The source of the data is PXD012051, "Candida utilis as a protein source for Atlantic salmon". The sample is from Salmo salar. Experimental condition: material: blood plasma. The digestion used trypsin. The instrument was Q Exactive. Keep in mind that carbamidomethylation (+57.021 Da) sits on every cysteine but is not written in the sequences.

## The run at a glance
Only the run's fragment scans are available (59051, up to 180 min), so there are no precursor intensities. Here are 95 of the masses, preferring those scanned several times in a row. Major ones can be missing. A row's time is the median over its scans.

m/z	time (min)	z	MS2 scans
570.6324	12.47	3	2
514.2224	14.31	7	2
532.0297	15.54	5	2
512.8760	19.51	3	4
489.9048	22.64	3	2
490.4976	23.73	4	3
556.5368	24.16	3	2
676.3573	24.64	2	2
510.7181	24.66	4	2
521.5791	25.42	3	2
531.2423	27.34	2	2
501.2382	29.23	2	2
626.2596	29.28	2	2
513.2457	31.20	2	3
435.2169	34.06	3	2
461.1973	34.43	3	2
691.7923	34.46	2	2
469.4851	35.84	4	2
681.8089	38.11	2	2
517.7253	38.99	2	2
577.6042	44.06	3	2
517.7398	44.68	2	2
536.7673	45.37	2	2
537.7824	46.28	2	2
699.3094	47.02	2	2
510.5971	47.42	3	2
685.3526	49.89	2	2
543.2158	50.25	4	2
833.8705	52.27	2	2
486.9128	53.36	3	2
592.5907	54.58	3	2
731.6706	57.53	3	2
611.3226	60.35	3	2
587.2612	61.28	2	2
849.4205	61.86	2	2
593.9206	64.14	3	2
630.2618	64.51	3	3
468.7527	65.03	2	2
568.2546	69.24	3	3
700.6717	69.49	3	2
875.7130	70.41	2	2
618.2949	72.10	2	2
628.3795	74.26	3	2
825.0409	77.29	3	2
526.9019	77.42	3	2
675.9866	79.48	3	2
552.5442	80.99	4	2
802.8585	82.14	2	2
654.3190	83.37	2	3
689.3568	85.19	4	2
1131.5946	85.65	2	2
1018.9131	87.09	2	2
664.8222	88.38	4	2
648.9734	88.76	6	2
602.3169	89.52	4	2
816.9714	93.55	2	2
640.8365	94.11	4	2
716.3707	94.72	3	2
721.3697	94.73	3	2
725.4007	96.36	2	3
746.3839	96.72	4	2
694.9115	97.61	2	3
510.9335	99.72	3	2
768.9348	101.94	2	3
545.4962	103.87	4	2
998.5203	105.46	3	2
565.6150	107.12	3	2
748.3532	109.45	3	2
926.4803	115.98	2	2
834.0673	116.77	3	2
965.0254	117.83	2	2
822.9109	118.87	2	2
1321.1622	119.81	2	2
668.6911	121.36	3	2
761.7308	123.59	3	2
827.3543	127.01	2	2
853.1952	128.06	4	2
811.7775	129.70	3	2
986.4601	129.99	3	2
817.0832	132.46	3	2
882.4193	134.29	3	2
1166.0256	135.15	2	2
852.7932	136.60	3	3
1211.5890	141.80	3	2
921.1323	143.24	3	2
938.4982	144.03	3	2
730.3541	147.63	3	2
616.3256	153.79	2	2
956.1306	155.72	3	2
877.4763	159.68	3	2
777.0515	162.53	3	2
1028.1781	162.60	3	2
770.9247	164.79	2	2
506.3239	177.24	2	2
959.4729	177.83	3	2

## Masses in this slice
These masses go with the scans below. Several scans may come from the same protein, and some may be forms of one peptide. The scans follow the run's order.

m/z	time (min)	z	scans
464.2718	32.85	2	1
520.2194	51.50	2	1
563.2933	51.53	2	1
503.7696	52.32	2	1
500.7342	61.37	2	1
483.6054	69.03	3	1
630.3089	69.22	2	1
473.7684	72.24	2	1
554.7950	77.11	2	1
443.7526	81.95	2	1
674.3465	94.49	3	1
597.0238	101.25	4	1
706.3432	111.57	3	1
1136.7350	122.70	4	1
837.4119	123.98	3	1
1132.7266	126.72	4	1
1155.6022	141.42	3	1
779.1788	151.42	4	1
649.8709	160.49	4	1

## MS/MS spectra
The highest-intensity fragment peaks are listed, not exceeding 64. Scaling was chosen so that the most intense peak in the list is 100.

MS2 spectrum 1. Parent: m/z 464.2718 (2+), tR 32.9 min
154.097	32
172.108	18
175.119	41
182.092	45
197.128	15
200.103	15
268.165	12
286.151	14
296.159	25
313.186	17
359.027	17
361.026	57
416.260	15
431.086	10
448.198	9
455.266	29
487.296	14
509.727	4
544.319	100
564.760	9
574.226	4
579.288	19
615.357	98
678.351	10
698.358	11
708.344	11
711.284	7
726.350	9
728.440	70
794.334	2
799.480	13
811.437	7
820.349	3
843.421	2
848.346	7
ID: QALAGAIQR [near certain, 99%]
Protein: a variant or close relative of Alpha-2-antiplasmin isoform X1 (LOC106581172, A0ABM3DLQ9)
Identified fragments:
* 544.319 = y_5
* 615.357 = y_6
* 728.440 = y_7
* 182.092 = b_2-18
* 175.119 = y_1
* 455.266 = prec-18(2+)
* 296.159 = b_3-17
* 172.108 = a_2
* 313.186 = b_3
* 200.103 = b_2
* 416.260 = y_3
* 487.296 = y_4
* 286.151 = y_2-17
* 799.480 = y_8

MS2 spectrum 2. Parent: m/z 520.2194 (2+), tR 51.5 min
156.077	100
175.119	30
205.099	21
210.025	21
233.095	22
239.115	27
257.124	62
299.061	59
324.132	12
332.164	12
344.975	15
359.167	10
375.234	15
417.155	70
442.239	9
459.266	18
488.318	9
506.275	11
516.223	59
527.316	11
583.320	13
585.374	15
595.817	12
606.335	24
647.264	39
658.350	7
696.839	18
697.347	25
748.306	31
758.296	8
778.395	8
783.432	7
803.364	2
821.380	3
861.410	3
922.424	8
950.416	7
ID: SGFTMVCTH [near certain, 99%]
Protein: Fish-egg lectin isoform X1 (fel, A0ABM3F1X3)
Identified fragments:
* 156.077 = y_1
* 417.155 = y_3
* 257.124 = y_2
* 516.223 = y_4
* 647.264 = y_5
* 748.306 = y_6
* 239.115 = y_2-18
* 233.095 = internal TM
* 205.099 = internal TM-28
* 332.164 = internal TMV
* 324.132 = y_5(2+)

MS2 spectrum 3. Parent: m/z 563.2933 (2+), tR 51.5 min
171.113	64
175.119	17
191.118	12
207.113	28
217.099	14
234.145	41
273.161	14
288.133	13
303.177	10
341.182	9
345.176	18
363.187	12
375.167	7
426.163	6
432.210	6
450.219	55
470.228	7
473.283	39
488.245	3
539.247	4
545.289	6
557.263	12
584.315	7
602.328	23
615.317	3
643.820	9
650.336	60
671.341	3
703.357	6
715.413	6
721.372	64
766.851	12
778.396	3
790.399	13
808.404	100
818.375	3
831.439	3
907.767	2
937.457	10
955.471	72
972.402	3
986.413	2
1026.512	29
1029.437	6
ID: VAFSASLSESK [near certain, 99%]
Protein: Heavy metal-binding protein HIP isoform X1 (LOC123743801, A0ABM3F4X4)
Identified fragments:
* 808.404 = y_8
* 955.471 = y_9
* 171.113 = b_2
* 721.372 = y_7
* 650.336 = y_6
* 450.219 = y_4
* 234.145 = y_2
* 1026.512 = y_10
* 345.176 = y_3-18
* 790.399 = y_8-18
* 363.187 = y_3
* 937.457 = y_9-18
* 703.357 = y_7-18
* 432.210 = y_4-18
* 545.289 = y_5-18

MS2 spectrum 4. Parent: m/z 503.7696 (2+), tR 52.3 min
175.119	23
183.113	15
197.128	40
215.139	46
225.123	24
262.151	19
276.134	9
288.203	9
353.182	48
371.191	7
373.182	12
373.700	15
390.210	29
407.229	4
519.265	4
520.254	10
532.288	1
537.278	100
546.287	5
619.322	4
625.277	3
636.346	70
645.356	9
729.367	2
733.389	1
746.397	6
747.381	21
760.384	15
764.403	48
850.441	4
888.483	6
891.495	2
ID: ELQVFQSR [near certain, 99%]
Protein: Heavy metal-binding protein HIP isoform X1 (LOC123743801, A0ABM3F4X4)
Identified fragments:
* 537.278 = y_4
* 636.346 = y_5
* 764.403 = y_6
* 353.182 = b_3-18
* 215.139 = a_2
* 390.210 = y_3
* 225.123 = b_2-18
* 175.119 = y_1
* 747.381 = y_6-17
* 262.151 = y_2
* 373.700 = y_6-18(2+)
* 373.182 = y_3-17
* 520.254 = y_4-17
* 276.134 = internal FQ
* 371.191 = b_3
* 746.397 = y_6-18
* 619.322 = y_5-17
* 519.265 = y_4-18

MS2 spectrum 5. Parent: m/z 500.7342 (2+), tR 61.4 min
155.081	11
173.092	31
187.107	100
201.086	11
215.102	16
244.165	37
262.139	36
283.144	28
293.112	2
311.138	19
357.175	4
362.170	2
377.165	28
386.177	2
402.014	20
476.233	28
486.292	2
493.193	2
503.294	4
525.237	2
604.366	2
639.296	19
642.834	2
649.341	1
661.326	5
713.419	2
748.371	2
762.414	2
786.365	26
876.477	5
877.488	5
ID: DVFYVDDK [near certain, 99%]
Protein: a variant or close relative of Alpha-2-antiplasmin isoform X1 (LOC106581172, A0ABM3DLQ9)
Identified fragments:
* 187.107 = a_2
* 262.139 = y_2
* 377.165 = y_3
* 283.144 = internal FY-28
* 476.233 = y_4
* 786.365 = y_6
* 639.296 = y_5
* 311.138 = internal FY
* 215.102 = b_2
* 493.193 = internal YVDD
* 525.237 = b_4
* 362.170 = b_3

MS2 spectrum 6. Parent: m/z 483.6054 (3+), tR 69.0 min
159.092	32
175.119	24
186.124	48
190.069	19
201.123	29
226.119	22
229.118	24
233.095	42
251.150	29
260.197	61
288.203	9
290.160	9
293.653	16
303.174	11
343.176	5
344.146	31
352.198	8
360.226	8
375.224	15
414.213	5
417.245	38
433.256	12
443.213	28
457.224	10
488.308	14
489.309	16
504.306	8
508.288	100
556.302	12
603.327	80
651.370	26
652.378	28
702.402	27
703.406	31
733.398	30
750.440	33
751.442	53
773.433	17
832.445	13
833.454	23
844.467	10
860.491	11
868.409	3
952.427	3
ID: HITVGPAGIWGVNK [near certain, 99%]
Protein: Fish-egg lectin isoform X1 (fel, A0ABM3F1X3)
Identified fragments:
* 508.288 = b_5
* 603.327 = y_5
* 417.245 = y_4
* 159.092 = Imm-W
* 733.398 = b_8
* 251.150 = b_2
* 226.119 = internal GPA
* 773.433 = y_7
* 293.653 = y_5-17(2+)
* 433.256 = b_4-18
* 303.174 = b_6(2+)
* 844.467 = y_8
* 352.198 = b_3
* 360.226 = y_3
* 343.176 = internal WGV
* 414.213 = internal GIWG

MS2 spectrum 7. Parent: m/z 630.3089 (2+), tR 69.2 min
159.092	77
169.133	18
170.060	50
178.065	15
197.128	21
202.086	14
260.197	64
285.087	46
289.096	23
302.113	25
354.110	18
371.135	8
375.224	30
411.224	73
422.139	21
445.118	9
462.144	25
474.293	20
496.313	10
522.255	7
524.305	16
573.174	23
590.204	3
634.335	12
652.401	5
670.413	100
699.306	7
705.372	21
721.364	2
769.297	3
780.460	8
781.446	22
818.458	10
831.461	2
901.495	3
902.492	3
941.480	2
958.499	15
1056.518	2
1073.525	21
ID: WDCQPVVDIK [near certain, 99%]
Protein: Fish-egg lectin isoform X1 (fel, A0ABM3F1X3)
Identified fragments:
* 670.413 = y_6
* 159.092 = Imm-W
* 411.224 = internal PVVD
* 260.197 = y_2
* 375.224 = y_3
* 462.144 = b_3
* 302.113 = b_2
* 289.096 = internal CQ
* 573.174 = b_4-17
* 781.446 = y_7-17
* 197.128 = internal PV
* 1073.525 = y_9
* 474.293 = y_4
* 169.133 = internal PV-28
* 524.305 = internal PVVDI
* 958.499 = y_8
* 780.460 = y_7-18
* 652.401 = y_6-18
* 769.297 = b_6-17
* 590.204 = b_4
* 941.480 = y_8-17

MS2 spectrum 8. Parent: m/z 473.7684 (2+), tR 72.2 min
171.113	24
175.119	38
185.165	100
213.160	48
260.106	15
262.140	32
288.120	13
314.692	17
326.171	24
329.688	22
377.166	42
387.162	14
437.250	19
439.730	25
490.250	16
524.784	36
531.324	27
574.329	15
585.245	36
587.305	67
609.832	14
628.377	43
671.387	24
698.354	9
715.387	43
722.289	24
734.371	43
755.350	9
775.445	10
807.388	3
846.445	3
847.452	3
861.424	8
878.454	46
ID: VLFPIDDK [very likely, 90%]
Protein: Alpha-2-antiplasmin isoform X1 (LOC106581172, A0ABM3DLQ9)
Identified fragments:
* 185.165 = a_2
* 587.305 = y_5
* 213.160 = b_2
* 734.371 = y_6
* 377.166 = y_3
* 262.140 = y_2
* 326.171 = internal PID
* 490.250 = y_4
* 847.452 = y_7

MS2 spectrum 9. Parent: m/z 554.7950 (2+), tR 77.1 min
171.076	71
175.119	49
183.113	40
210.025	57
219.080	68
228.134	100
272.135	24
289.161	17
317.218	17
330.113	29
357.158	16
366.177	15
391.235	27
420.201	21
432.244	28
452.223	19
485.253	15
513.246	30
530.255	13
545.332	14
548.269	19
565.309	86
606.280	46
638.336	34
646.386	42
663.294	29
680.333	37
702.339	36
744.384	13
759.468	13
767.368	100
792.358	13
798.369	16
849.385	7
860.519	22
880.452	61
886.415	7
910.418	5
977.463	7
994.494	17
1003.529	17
ID: LNISDLYNR isolated at M+1 [near certain, 99%]
Protein: Alpha-2-antiplasmin isoform X1 (LOC106581172, A0ABM3DLQ9)
Identified fragments:
* 228.134 = b_2
* 767.368 = y_6
* 565.309 = y_4
* 880.452 = y_7
* 175.119 = y_1
* 680.333 = y_5
* 272.135 = y_2-17
* 452.223 = y_3
* 289.161 = y_2
* 994.494 = y_8
* 977.463 = y_8-17

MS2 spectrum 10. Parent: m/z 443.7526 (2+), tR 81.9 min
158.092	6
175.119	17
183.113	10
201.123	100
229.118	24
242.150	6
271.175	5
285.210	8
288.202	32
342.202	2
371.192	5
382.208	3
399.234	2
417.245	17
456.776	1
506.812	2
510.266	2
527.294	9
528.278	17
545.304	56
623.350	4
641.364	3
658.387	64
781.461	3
ID: DLLQELR [near certain, 99%]
Protein: Heavy metal-binding protein HIP isoform X1 (LOC123743801, A0ABM3F4X4)
Identified fragments:
* 201.123 = a_2
* 658.387 = y_5
* 545.304 = y_4
* 288.202 = y_2
* 229.118 = b_2
* 417.245 = y_3
* 175.119 = y_1
* 528.278 = y_4-17
* 527.294 = y_4-18
* 242.150 = internal LQ
* 158.092 = y_1-17
* 371.192 = internal LQE
* 271.175 = y_2-17
* 641.364 = y_5-17
* 342.202 = b_3
* 399.234 = y_3-18

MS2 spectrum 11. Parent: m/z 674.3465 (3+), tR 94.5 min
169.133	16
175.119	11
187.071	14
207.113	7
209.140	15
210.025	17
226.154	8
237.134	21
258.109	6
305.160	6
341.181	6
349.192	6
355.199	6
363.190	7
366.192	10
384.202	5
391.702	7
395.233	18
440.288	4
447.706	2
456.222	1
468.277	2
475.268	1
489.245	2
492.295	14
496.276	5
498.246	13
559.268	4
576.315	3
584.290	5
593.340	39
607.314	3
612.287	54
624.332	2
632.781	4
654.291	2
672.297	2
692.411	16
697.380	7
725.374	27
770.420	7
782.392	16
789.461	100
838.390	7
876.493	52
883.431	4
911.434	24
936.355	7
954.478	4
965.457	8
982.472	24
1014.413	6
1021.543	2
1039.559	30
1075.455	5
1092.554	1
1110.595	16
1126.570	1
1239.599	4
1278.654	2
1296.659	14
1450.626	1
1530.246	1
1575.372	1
ID: HVFNNIGEAYSPVTGIFR [near certain, 99%]
Protein: Heavy metal-binding protein HIP isoform X1 (LOC123743801, A0ABM3F4X4)
Identified fragments:
* 789.461 = y_7
* 612.287 = b_5
* 876.493 = y_8
* 593.340 = y_5
* 1039.559 = y_9
* 725.374 = b_6
* 911.434 = b_8
* 982.472 = b_9
* 237.134 = b_2
* 395.233 = y_7(2+)
* 782.392 = b_7
* 692.411 = y_6
* 1110.595 = y_10
* 209.140 = a_2
* 1296.659 = y_12
* 187.071 = internal GE
* 492.295 = y_4
* 498.246 = b_4
* 175.119 = y_1
* 366.192 = b_3-18
* 697.380 = a_6
* 363.190 = b_6(2+)
* 391.702 = b_7(2+)
* 305.160 = y_2-17
* 258.109 = internal GEA
* 355.199 = internal PVTG
* 384.202 = b_3
* 584.290 = a_5
* 954.478 = a_9
* 576.315 = y_5-17
* 489.245 = internal FNNI
* 447.706 = b_8-17(2+)
* 1278.654 = y_12-18
* 1021.543 = y_9-18
* 475.268 = y_4-17
* 456.222 = b_8(2+)

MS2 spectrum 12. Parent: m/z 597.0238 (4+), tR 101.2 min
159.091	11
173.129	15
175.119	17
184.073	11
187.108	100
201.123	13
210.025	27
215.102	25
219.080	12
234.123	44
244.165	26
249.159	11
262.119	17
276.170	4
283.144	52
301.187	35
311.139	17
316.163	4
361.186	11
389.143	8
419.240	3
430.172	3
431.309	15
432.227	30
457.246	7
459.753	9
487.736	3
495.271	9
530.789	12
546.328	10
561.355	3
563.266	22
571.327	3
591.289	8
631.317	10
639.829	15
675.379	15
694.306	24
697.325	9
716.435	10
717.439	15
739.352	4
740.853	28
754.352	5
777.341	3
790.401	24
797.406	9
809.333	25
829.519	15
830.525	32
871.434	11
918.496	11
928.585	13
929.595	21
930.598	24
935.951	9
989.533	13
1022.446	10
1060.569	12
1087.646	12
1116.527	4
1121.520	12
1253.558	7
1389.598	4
ID: DVFYIDDKHMVNVDMMMGPK [near certain, 99%]
Protein: Alpha-2-antiplasmin isoform X1 (LOC106581172, A0ABM3DLQ9)
Identified fragments:
* 187.108 = a_2
* 301.187 = y_3
* 432.227 = y_4
* 244.165 = y_2
* 809.333 = y_7
* 215.102 = b_2
* 694.306 = y_6
* 563.266 = y_5
* 1121.520 = y_10
* 1022.446 = y_9
* 1389.598 = y_12

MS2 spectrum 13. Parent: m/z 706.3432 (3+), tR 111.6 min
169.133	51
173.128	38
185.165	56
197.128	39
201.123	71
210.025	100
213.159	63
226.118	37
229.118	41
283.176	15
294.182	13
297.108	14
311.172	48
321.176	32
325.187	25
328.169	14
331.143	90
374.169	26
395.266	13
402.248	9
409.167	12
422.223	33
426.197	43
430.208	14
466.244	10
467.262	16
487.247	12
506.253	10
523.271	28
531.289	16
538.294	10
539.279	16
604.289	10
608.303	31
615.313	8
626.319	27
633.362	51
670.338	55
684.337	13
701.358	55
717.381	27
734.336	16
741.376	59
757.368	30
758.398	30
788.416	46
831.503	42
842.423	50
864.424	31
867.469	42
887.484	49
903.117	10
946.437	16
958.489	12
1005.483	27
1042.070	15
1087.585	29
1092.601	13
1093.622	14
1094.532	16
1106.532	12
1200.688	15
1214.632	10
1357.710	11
ID: APVNGVYYFTYTAFTTSSK [near certain, 99%]
Protein: Heavy metal-binding protein HIP isoform X1 (LOC123743801, A0ABM3F4X4)
Identified fragments:
* 741.376 = y_7
* 701.358 = b_7
* 670.338 = y_6
* 842.423 = y_8
* 311.172 = internal PVN
* 422.223 = y_4
* 321.176 = y_3
* 864.424 = b_8
* 523.271 = y_5
* 1005.483 = y_9
* 1094.532 = b_10-18
* 467.262 = internal PVNGV
* 684.337 = b_7-17
* 1106.532 = y_10
* 538.294 = b_6

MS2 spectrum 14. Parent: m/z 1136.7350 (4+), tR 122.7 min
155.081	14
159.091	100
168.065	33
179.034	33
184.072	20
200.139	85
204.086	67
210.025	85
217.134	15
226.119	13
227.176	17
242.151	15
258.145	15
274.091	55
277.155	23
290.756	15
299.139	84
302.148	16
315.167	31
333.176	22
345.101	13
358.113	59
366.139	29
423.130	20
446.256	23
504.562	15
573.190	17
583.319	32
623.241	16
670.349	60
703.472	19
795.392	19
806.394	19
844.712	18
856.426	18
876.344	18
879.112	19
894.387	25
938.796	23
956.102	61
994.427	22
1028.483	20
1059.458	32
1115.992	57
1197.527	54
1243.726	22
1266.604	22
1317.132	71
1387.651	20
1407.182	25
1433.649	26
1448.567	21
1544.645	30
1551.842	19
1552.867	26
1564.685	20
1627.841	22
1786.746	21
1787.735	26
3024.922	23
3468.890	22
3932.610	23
ID: YYSCGPFGCWAVNKN(deam)DDIYLMSLNQDCQNNGWSHIEGK isolated at M+2 [toss-up, 45%] / YYSCGPFGCWAVN(deam)KNDDIYLMSLNQDCQNNGWSHIEGK isolated at M+2 [long shot, 30%] / YYSCGPFGCWAVNKNDDIYLMSLNQDCQNNGWSHIEGK isolated at M+3 [long shot, 15%]
The extra dalton could be deamidation or an isotope peak.
Protein: a variant or close relative of Fish-egg lectin isoform X1 (fel, A0ABM3F1X3)
Identified fragments (first sequence):
* 159.091 = Imm-W
* 299.139 = a_2
* 670.349 = y_6
* 1115.992 = y_19(2+)
* 1197.527 = y_20(2+)
* 583.319 = y_5
* 1059.458 = y_18(2+)
* 315.167 = y_3-18
* 1544.645 = y_13
* 1787.735 = b_15-18
* 446.256 = y_4
* 333.176 = y_3
* 1448.567 = b_12
* 1786.746 = y_15
* 856.426 = y_7
* 302.148 = internal GPF

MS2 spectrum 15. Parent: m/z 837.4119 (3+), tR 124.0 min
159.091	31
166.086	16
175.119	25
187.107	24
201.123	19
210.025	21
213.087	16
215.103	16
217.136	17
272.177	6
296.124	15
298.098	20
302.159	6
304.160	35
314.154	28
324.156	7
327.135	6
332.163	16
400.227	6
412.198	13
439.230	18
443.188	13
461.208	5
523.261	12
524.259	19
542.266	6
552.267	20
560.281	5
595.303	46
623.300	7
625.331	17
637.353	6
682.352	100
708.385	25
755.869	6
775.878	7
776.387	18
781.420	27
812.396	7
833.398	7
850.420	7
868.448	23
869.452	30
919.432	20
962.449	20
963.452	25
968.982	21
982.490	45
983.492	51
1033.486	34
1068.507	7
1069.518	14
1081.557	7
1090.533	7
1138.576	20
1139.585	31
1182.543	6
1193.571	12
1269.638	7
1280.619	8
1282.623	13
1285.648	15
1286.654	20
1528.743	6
ID: LSMIEVATDGSVFGVNSVGSVYTR with a sodium ion in place of a proton (+21.982 Da) (unlocalised) [very likely, 90%]
Protein: Fish-egg lectin isoform X1 (fel, A0ABM3F1X3)
Identified fragments:
* 682.352 = y_6
* 983.492 = y_9 13C
* 982.490 = y_9
* 304.160 = y_5-18(2+)
* 1033.486 = y_20(2+)
* 314.154 = b_3-18
* 781.420 = y_7
* 175.119 = y_1
* 187.107 = internal SV
* 868.448 = y_8
* 968.982 = y_19(2+)
* 1286.654 = y_12 13C
* 1138.576 = y_11
* 919.432 = y_18(2+)
* 201.123 = b_2
* 439.230 = y_3
* 625.331 = y_5
* 332.163 = b_3
* 1285.648 = y_12
* 833.398 = y_16(2+)
* 1081.557 = y_10
* 1528.743 = b_15
* 461.208 = internal SMIE

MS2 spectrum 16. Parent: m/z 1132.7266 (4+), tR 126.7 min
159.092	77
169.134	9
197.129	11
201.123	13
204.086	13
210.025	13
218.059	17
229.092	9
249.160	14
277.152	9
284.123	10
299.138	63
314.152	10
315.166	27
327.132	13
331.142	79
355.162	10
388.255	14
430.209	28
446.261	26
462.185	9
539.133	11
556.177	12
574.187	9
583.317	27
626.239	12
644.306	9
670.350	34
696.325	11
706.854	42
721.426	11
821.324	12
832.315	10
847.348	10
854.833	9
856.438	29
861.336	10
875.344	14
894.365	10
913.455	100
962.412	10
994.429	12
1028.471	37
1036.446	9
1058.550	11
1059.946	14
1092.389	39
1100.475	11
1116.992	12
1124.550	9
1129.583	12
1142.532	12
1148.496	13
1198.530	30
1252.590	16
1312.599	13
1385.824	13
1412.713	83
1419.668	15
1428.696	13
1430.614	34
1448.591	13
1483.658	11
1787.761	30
ID: YYSCGPFGCWAVNNNDDIYLMSLNQDCQNN(deam)GWSHIEGK [very likely, 90%]
Protein: Fish-egg lectin isoform X1 (fel, A0ABM3F1X3)
Identified fragments:
* 913.455 = y_8
* 331.142 = internal GWS
* 159.092 = Imm-W
* 299.138 = a_2
* 1092.389 = b_9
* 1028.471 = y_9
* 1430.614 = y_12
* 670.350 = y_6
* 1787.761 = y_15
* 856.438 = y_7
* 583.317 = y_5
* 315.166 = y_3-18
* 446.261 = y_4
* 218.059 = internal CG
* 1252.590 = y_11-18
* 1059.946 = y_18(2+)
* 249.160 = internal IY-28
* 875.344 = b_7
* 201.123 = internal SL
* 1448.591 = b_12
* 327.132 = b_2
* 556.177 = b_4-18
* 1142.532 = y_10
* 994.429 = y_17(2+)
* 1483.658 = y_25(2+)
* 847.348 = a_7
* 894.365 = y_15(2+)
* 277.152 = internal IY
* 229.092 = internal NN
* 574.187 = b_4

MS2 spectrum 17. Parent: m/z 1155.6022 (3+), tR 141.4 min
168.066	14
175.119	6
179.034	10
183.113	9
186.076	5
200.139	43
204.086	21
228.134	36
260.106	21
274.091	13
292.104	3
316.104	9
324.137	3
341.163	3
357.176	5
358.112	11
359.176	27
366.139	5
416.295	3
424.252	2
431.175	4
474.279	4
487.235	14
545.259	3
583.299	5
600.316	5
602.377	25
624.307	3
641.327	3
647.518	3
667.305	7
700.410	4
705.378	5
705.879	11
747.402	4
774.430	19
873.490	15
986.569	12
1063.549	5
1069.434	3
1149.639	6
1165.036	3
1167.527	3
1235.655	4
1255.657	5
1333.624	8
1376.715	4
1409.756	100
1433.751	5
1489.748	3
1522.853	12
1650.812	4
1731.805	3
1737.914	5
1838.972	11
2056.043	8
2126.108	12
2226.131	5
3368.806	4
ID: NLMQIDAGLGQVVATDTSQIPYYLVGDKWIR [near certain, 99%]
Protein: Fish-egg lectin isoform X1 (fel, A0ABM3F1X3)
Identified fragments:
* 1409.756 = y_11
* 200.139 = a_2
* 228.134 = b_2
* 359.176 = b_3
* 602.377 = y_4
* 260.106 = internal MQ
* 774.430 = y_6
* 873.490 = y_7
* 487.235 = b_4
* 986.569 = y_8
* 2126.108 = y_18
* 1522.853 = y_12
* 1838.972 = y_15
* 2056.043 = b_20
* 175.119 = y_1
* 1149.639 = y_9
* 357.176 = internal QID
* 1737.914 = y_14
* 705.378 = y_11(2+)
* 600.316 = b_5
* 1063.549 = y_18(2+)
* 583.299 = b_5-17
* 474.279 = y_3
* 341.163 = b_3-18

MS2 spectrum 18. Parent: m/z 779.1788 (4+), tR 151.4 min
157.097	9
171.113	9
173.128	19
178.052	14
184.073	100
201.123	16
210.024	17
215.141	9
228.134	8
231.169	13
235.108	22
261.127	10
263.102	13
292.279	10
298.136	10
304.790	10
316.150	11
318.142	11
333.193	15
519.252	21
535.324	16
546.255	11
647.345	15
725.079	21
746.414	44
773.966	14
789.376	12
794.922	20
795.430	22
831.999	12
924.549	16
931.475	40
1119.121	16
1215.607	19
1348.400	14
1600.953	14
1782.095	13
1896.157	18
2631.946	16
ID: VTDFLTSLPPNLLLM(ox)LINAVHFKGEWK isolated at M+1 [likely, 75%] / VTDFLTSLPPN(deam)LLLM(ox)LINAVHFKGEWK [long shot, 10%]
The extra dalton could be deamidation or an isotope peak.
Protein: Alpha-2-antiplasmin isoform X1 (LOC106581172, A0ABM3DLQ9)
Identified fragments (first sequence):
* 931.475 = y_7
* 795.430 = y_13(2+) 13C
* 519.252 = y_4
* 794.922 = y_13(2+)
* 173.128 = a_2
* 1215.607 = y_10
* 535.324 = internal PPNLL
* 201.123 = b_2
* 333.193 = y_2
* 647.345 = y_5
* 316.150 = b_3
* 298.136 = b_3-18

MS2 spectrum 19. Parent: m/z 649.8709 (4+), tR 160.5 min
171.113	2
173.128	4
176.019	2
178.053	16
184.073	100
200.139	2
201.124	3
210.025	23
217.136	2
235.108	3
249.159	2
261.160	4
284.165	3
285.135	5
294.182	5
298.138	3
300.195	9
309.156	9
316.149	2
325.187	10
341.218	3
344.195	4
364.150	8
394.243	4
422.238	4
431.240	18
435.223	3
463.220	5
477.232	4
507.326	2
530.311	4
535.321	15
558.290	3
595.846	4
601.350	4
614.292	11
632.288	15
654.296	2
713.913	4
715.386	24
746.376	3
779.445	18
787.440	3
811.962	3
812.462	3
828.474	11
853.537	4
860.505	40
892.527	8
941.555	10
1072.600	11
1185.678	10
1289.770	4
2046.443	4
ID: VTDFLTSLPPNLLLMLINAVHFK [near certain, 99%]
Protein: Alpha-2-antiplasmin isoform X1 (LOC106581172, A0ABM3DLQ9)
Identified fragments:
* 860.505 = y_15(2+)
* 715.386 = y_6
* 431.240 = y_3
* 535.321 = internal PPNLL
* 828.474 = y_7
* 1072.600 = y_9
* 325.187 = internal PNL
* 1185.678 = y_10
* 941.555 = y_8
* 309.156 = internal PPN
* 364.150 = internal TDF
* 294.182 = y_2
* 463.220 = b_4
* 422.238 = internal LPPN
* 477.232 = internal TDFL
* 601.350 = y_5
* 173.128 = a_2
* 530.311 = y_4
* 341.218 = internal NLL
* 746.376 = b_7-18
* 435.223 = a_4
* 201.124 = b_2
* 558.290 = b_5-18
* 298.138 = b_3-18
* 316.149 = b_3

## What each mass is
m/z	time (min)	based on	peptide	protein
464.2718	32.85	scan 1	QALAGAIQR	a variant or close relative of Alpha-2-antiplasmin isoform X1 (A0ABM3DLQ9)
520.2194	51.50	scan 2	SGFTMVCTH	fel
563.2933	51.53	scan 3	VAFSASLSESK	Heavy metal-binding protein HIP isoform X1 (A0ABM3F4X4)
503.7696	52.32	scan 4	ELQVFQSR	Heavy metal-binding protein HIP isoform X1 (A0ABM3F4X4)
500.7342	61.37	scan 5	DVFYVDDK	a variant or close relative of Alpha-2-antiplasmin isoform X1 (A0ABM3DLQ9)
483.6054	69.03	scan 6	HITVGPAGIWGVNK	fel
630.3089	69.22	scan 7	WDCQPVVDIK	fel
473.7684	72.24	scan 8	VLFPIDDK	Alpha-2-antiplasmin isoform X1 (A0ABM3DLQ9)
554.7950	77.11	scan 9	LNISDLYNR isolated at M+1	Alpha-2-antiplasmin isoform X1 (A0ABM3DLQ9)
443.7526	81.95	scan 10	DLLQELR	Heavy metal-binding protein HIP isoform X1 (A0ABM3F4X4)
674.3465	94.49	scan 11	HVFNNIGEAYSPVTGIFR	Heavy metal-binding protein HIP isoform X1 (A0ABM3F4X4)
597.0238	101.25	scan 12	DVFYIDDKHMVNVDMMMGPK	Alpha-2-antiplasmin isoform X1 (A0ABM3DLQ9)
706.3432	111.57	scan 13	APVNGVYYFTYTAFTTSSK	Heavy metal-binding protein HIP isoform X1 (A0ABM3F4X4)
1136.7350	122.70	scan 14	YYSCGPFGCWAVNKN(deam)DDIYLMSLNQDCQNNGWSHIEGK isolated at M+2 (uncertain)	a variant or close relative of fel
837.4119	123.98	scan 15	LSMIEVATDGSVFGVNSVGSVYTR and a sodium ion in place of a proton (+21.982 Da), position not fixed by the fragments	fel
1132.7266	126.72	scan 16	YYSCGPFGCWAVNNNDDIYLMSLNQDCQNN(deam)GWSHIEGK	fel
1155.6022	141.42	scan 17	NLMQIDAGLGQVVATDTSQIPYYLVGDKWIR	fel
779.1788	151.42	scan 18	VTDFLTSLPPNLLLM(ox)LINAVHFKGEWK isolated at M+1 (uncertain)	Alpha-2-antiplasmin isoform X1 (A0ABM3DLQ9)
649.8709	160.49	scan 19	VTDFLTSLPPNLLLMLINAVHFK	Alpha-2-antiplasmin isoform X1 (A0ABM3DLQ9)

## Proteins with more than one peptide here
- Scans 1, 5, 8, 9, 12, 18 and 19: 7 peptides of Alpha-2-antiplasmin isoform X1 (LOC106581172, A0ABM3DLQ9) or of its close relatives.
- Scans 2, 6, 7, 14, 15, 16 and 17: 7 peptides of Fish-egg lectin isoform X1 (fel, A0ABM3F1X3) or of its close relatives.
- Scans 3, 4, 10, 11 and 13: 5 peptides of Heavy metal-binding protein HIP isoform X1 (LOC123743801, A0ABM3F4X4). These scans cover residues 17-24, 49-55, 141-151 and 164-200 of its 268 residues.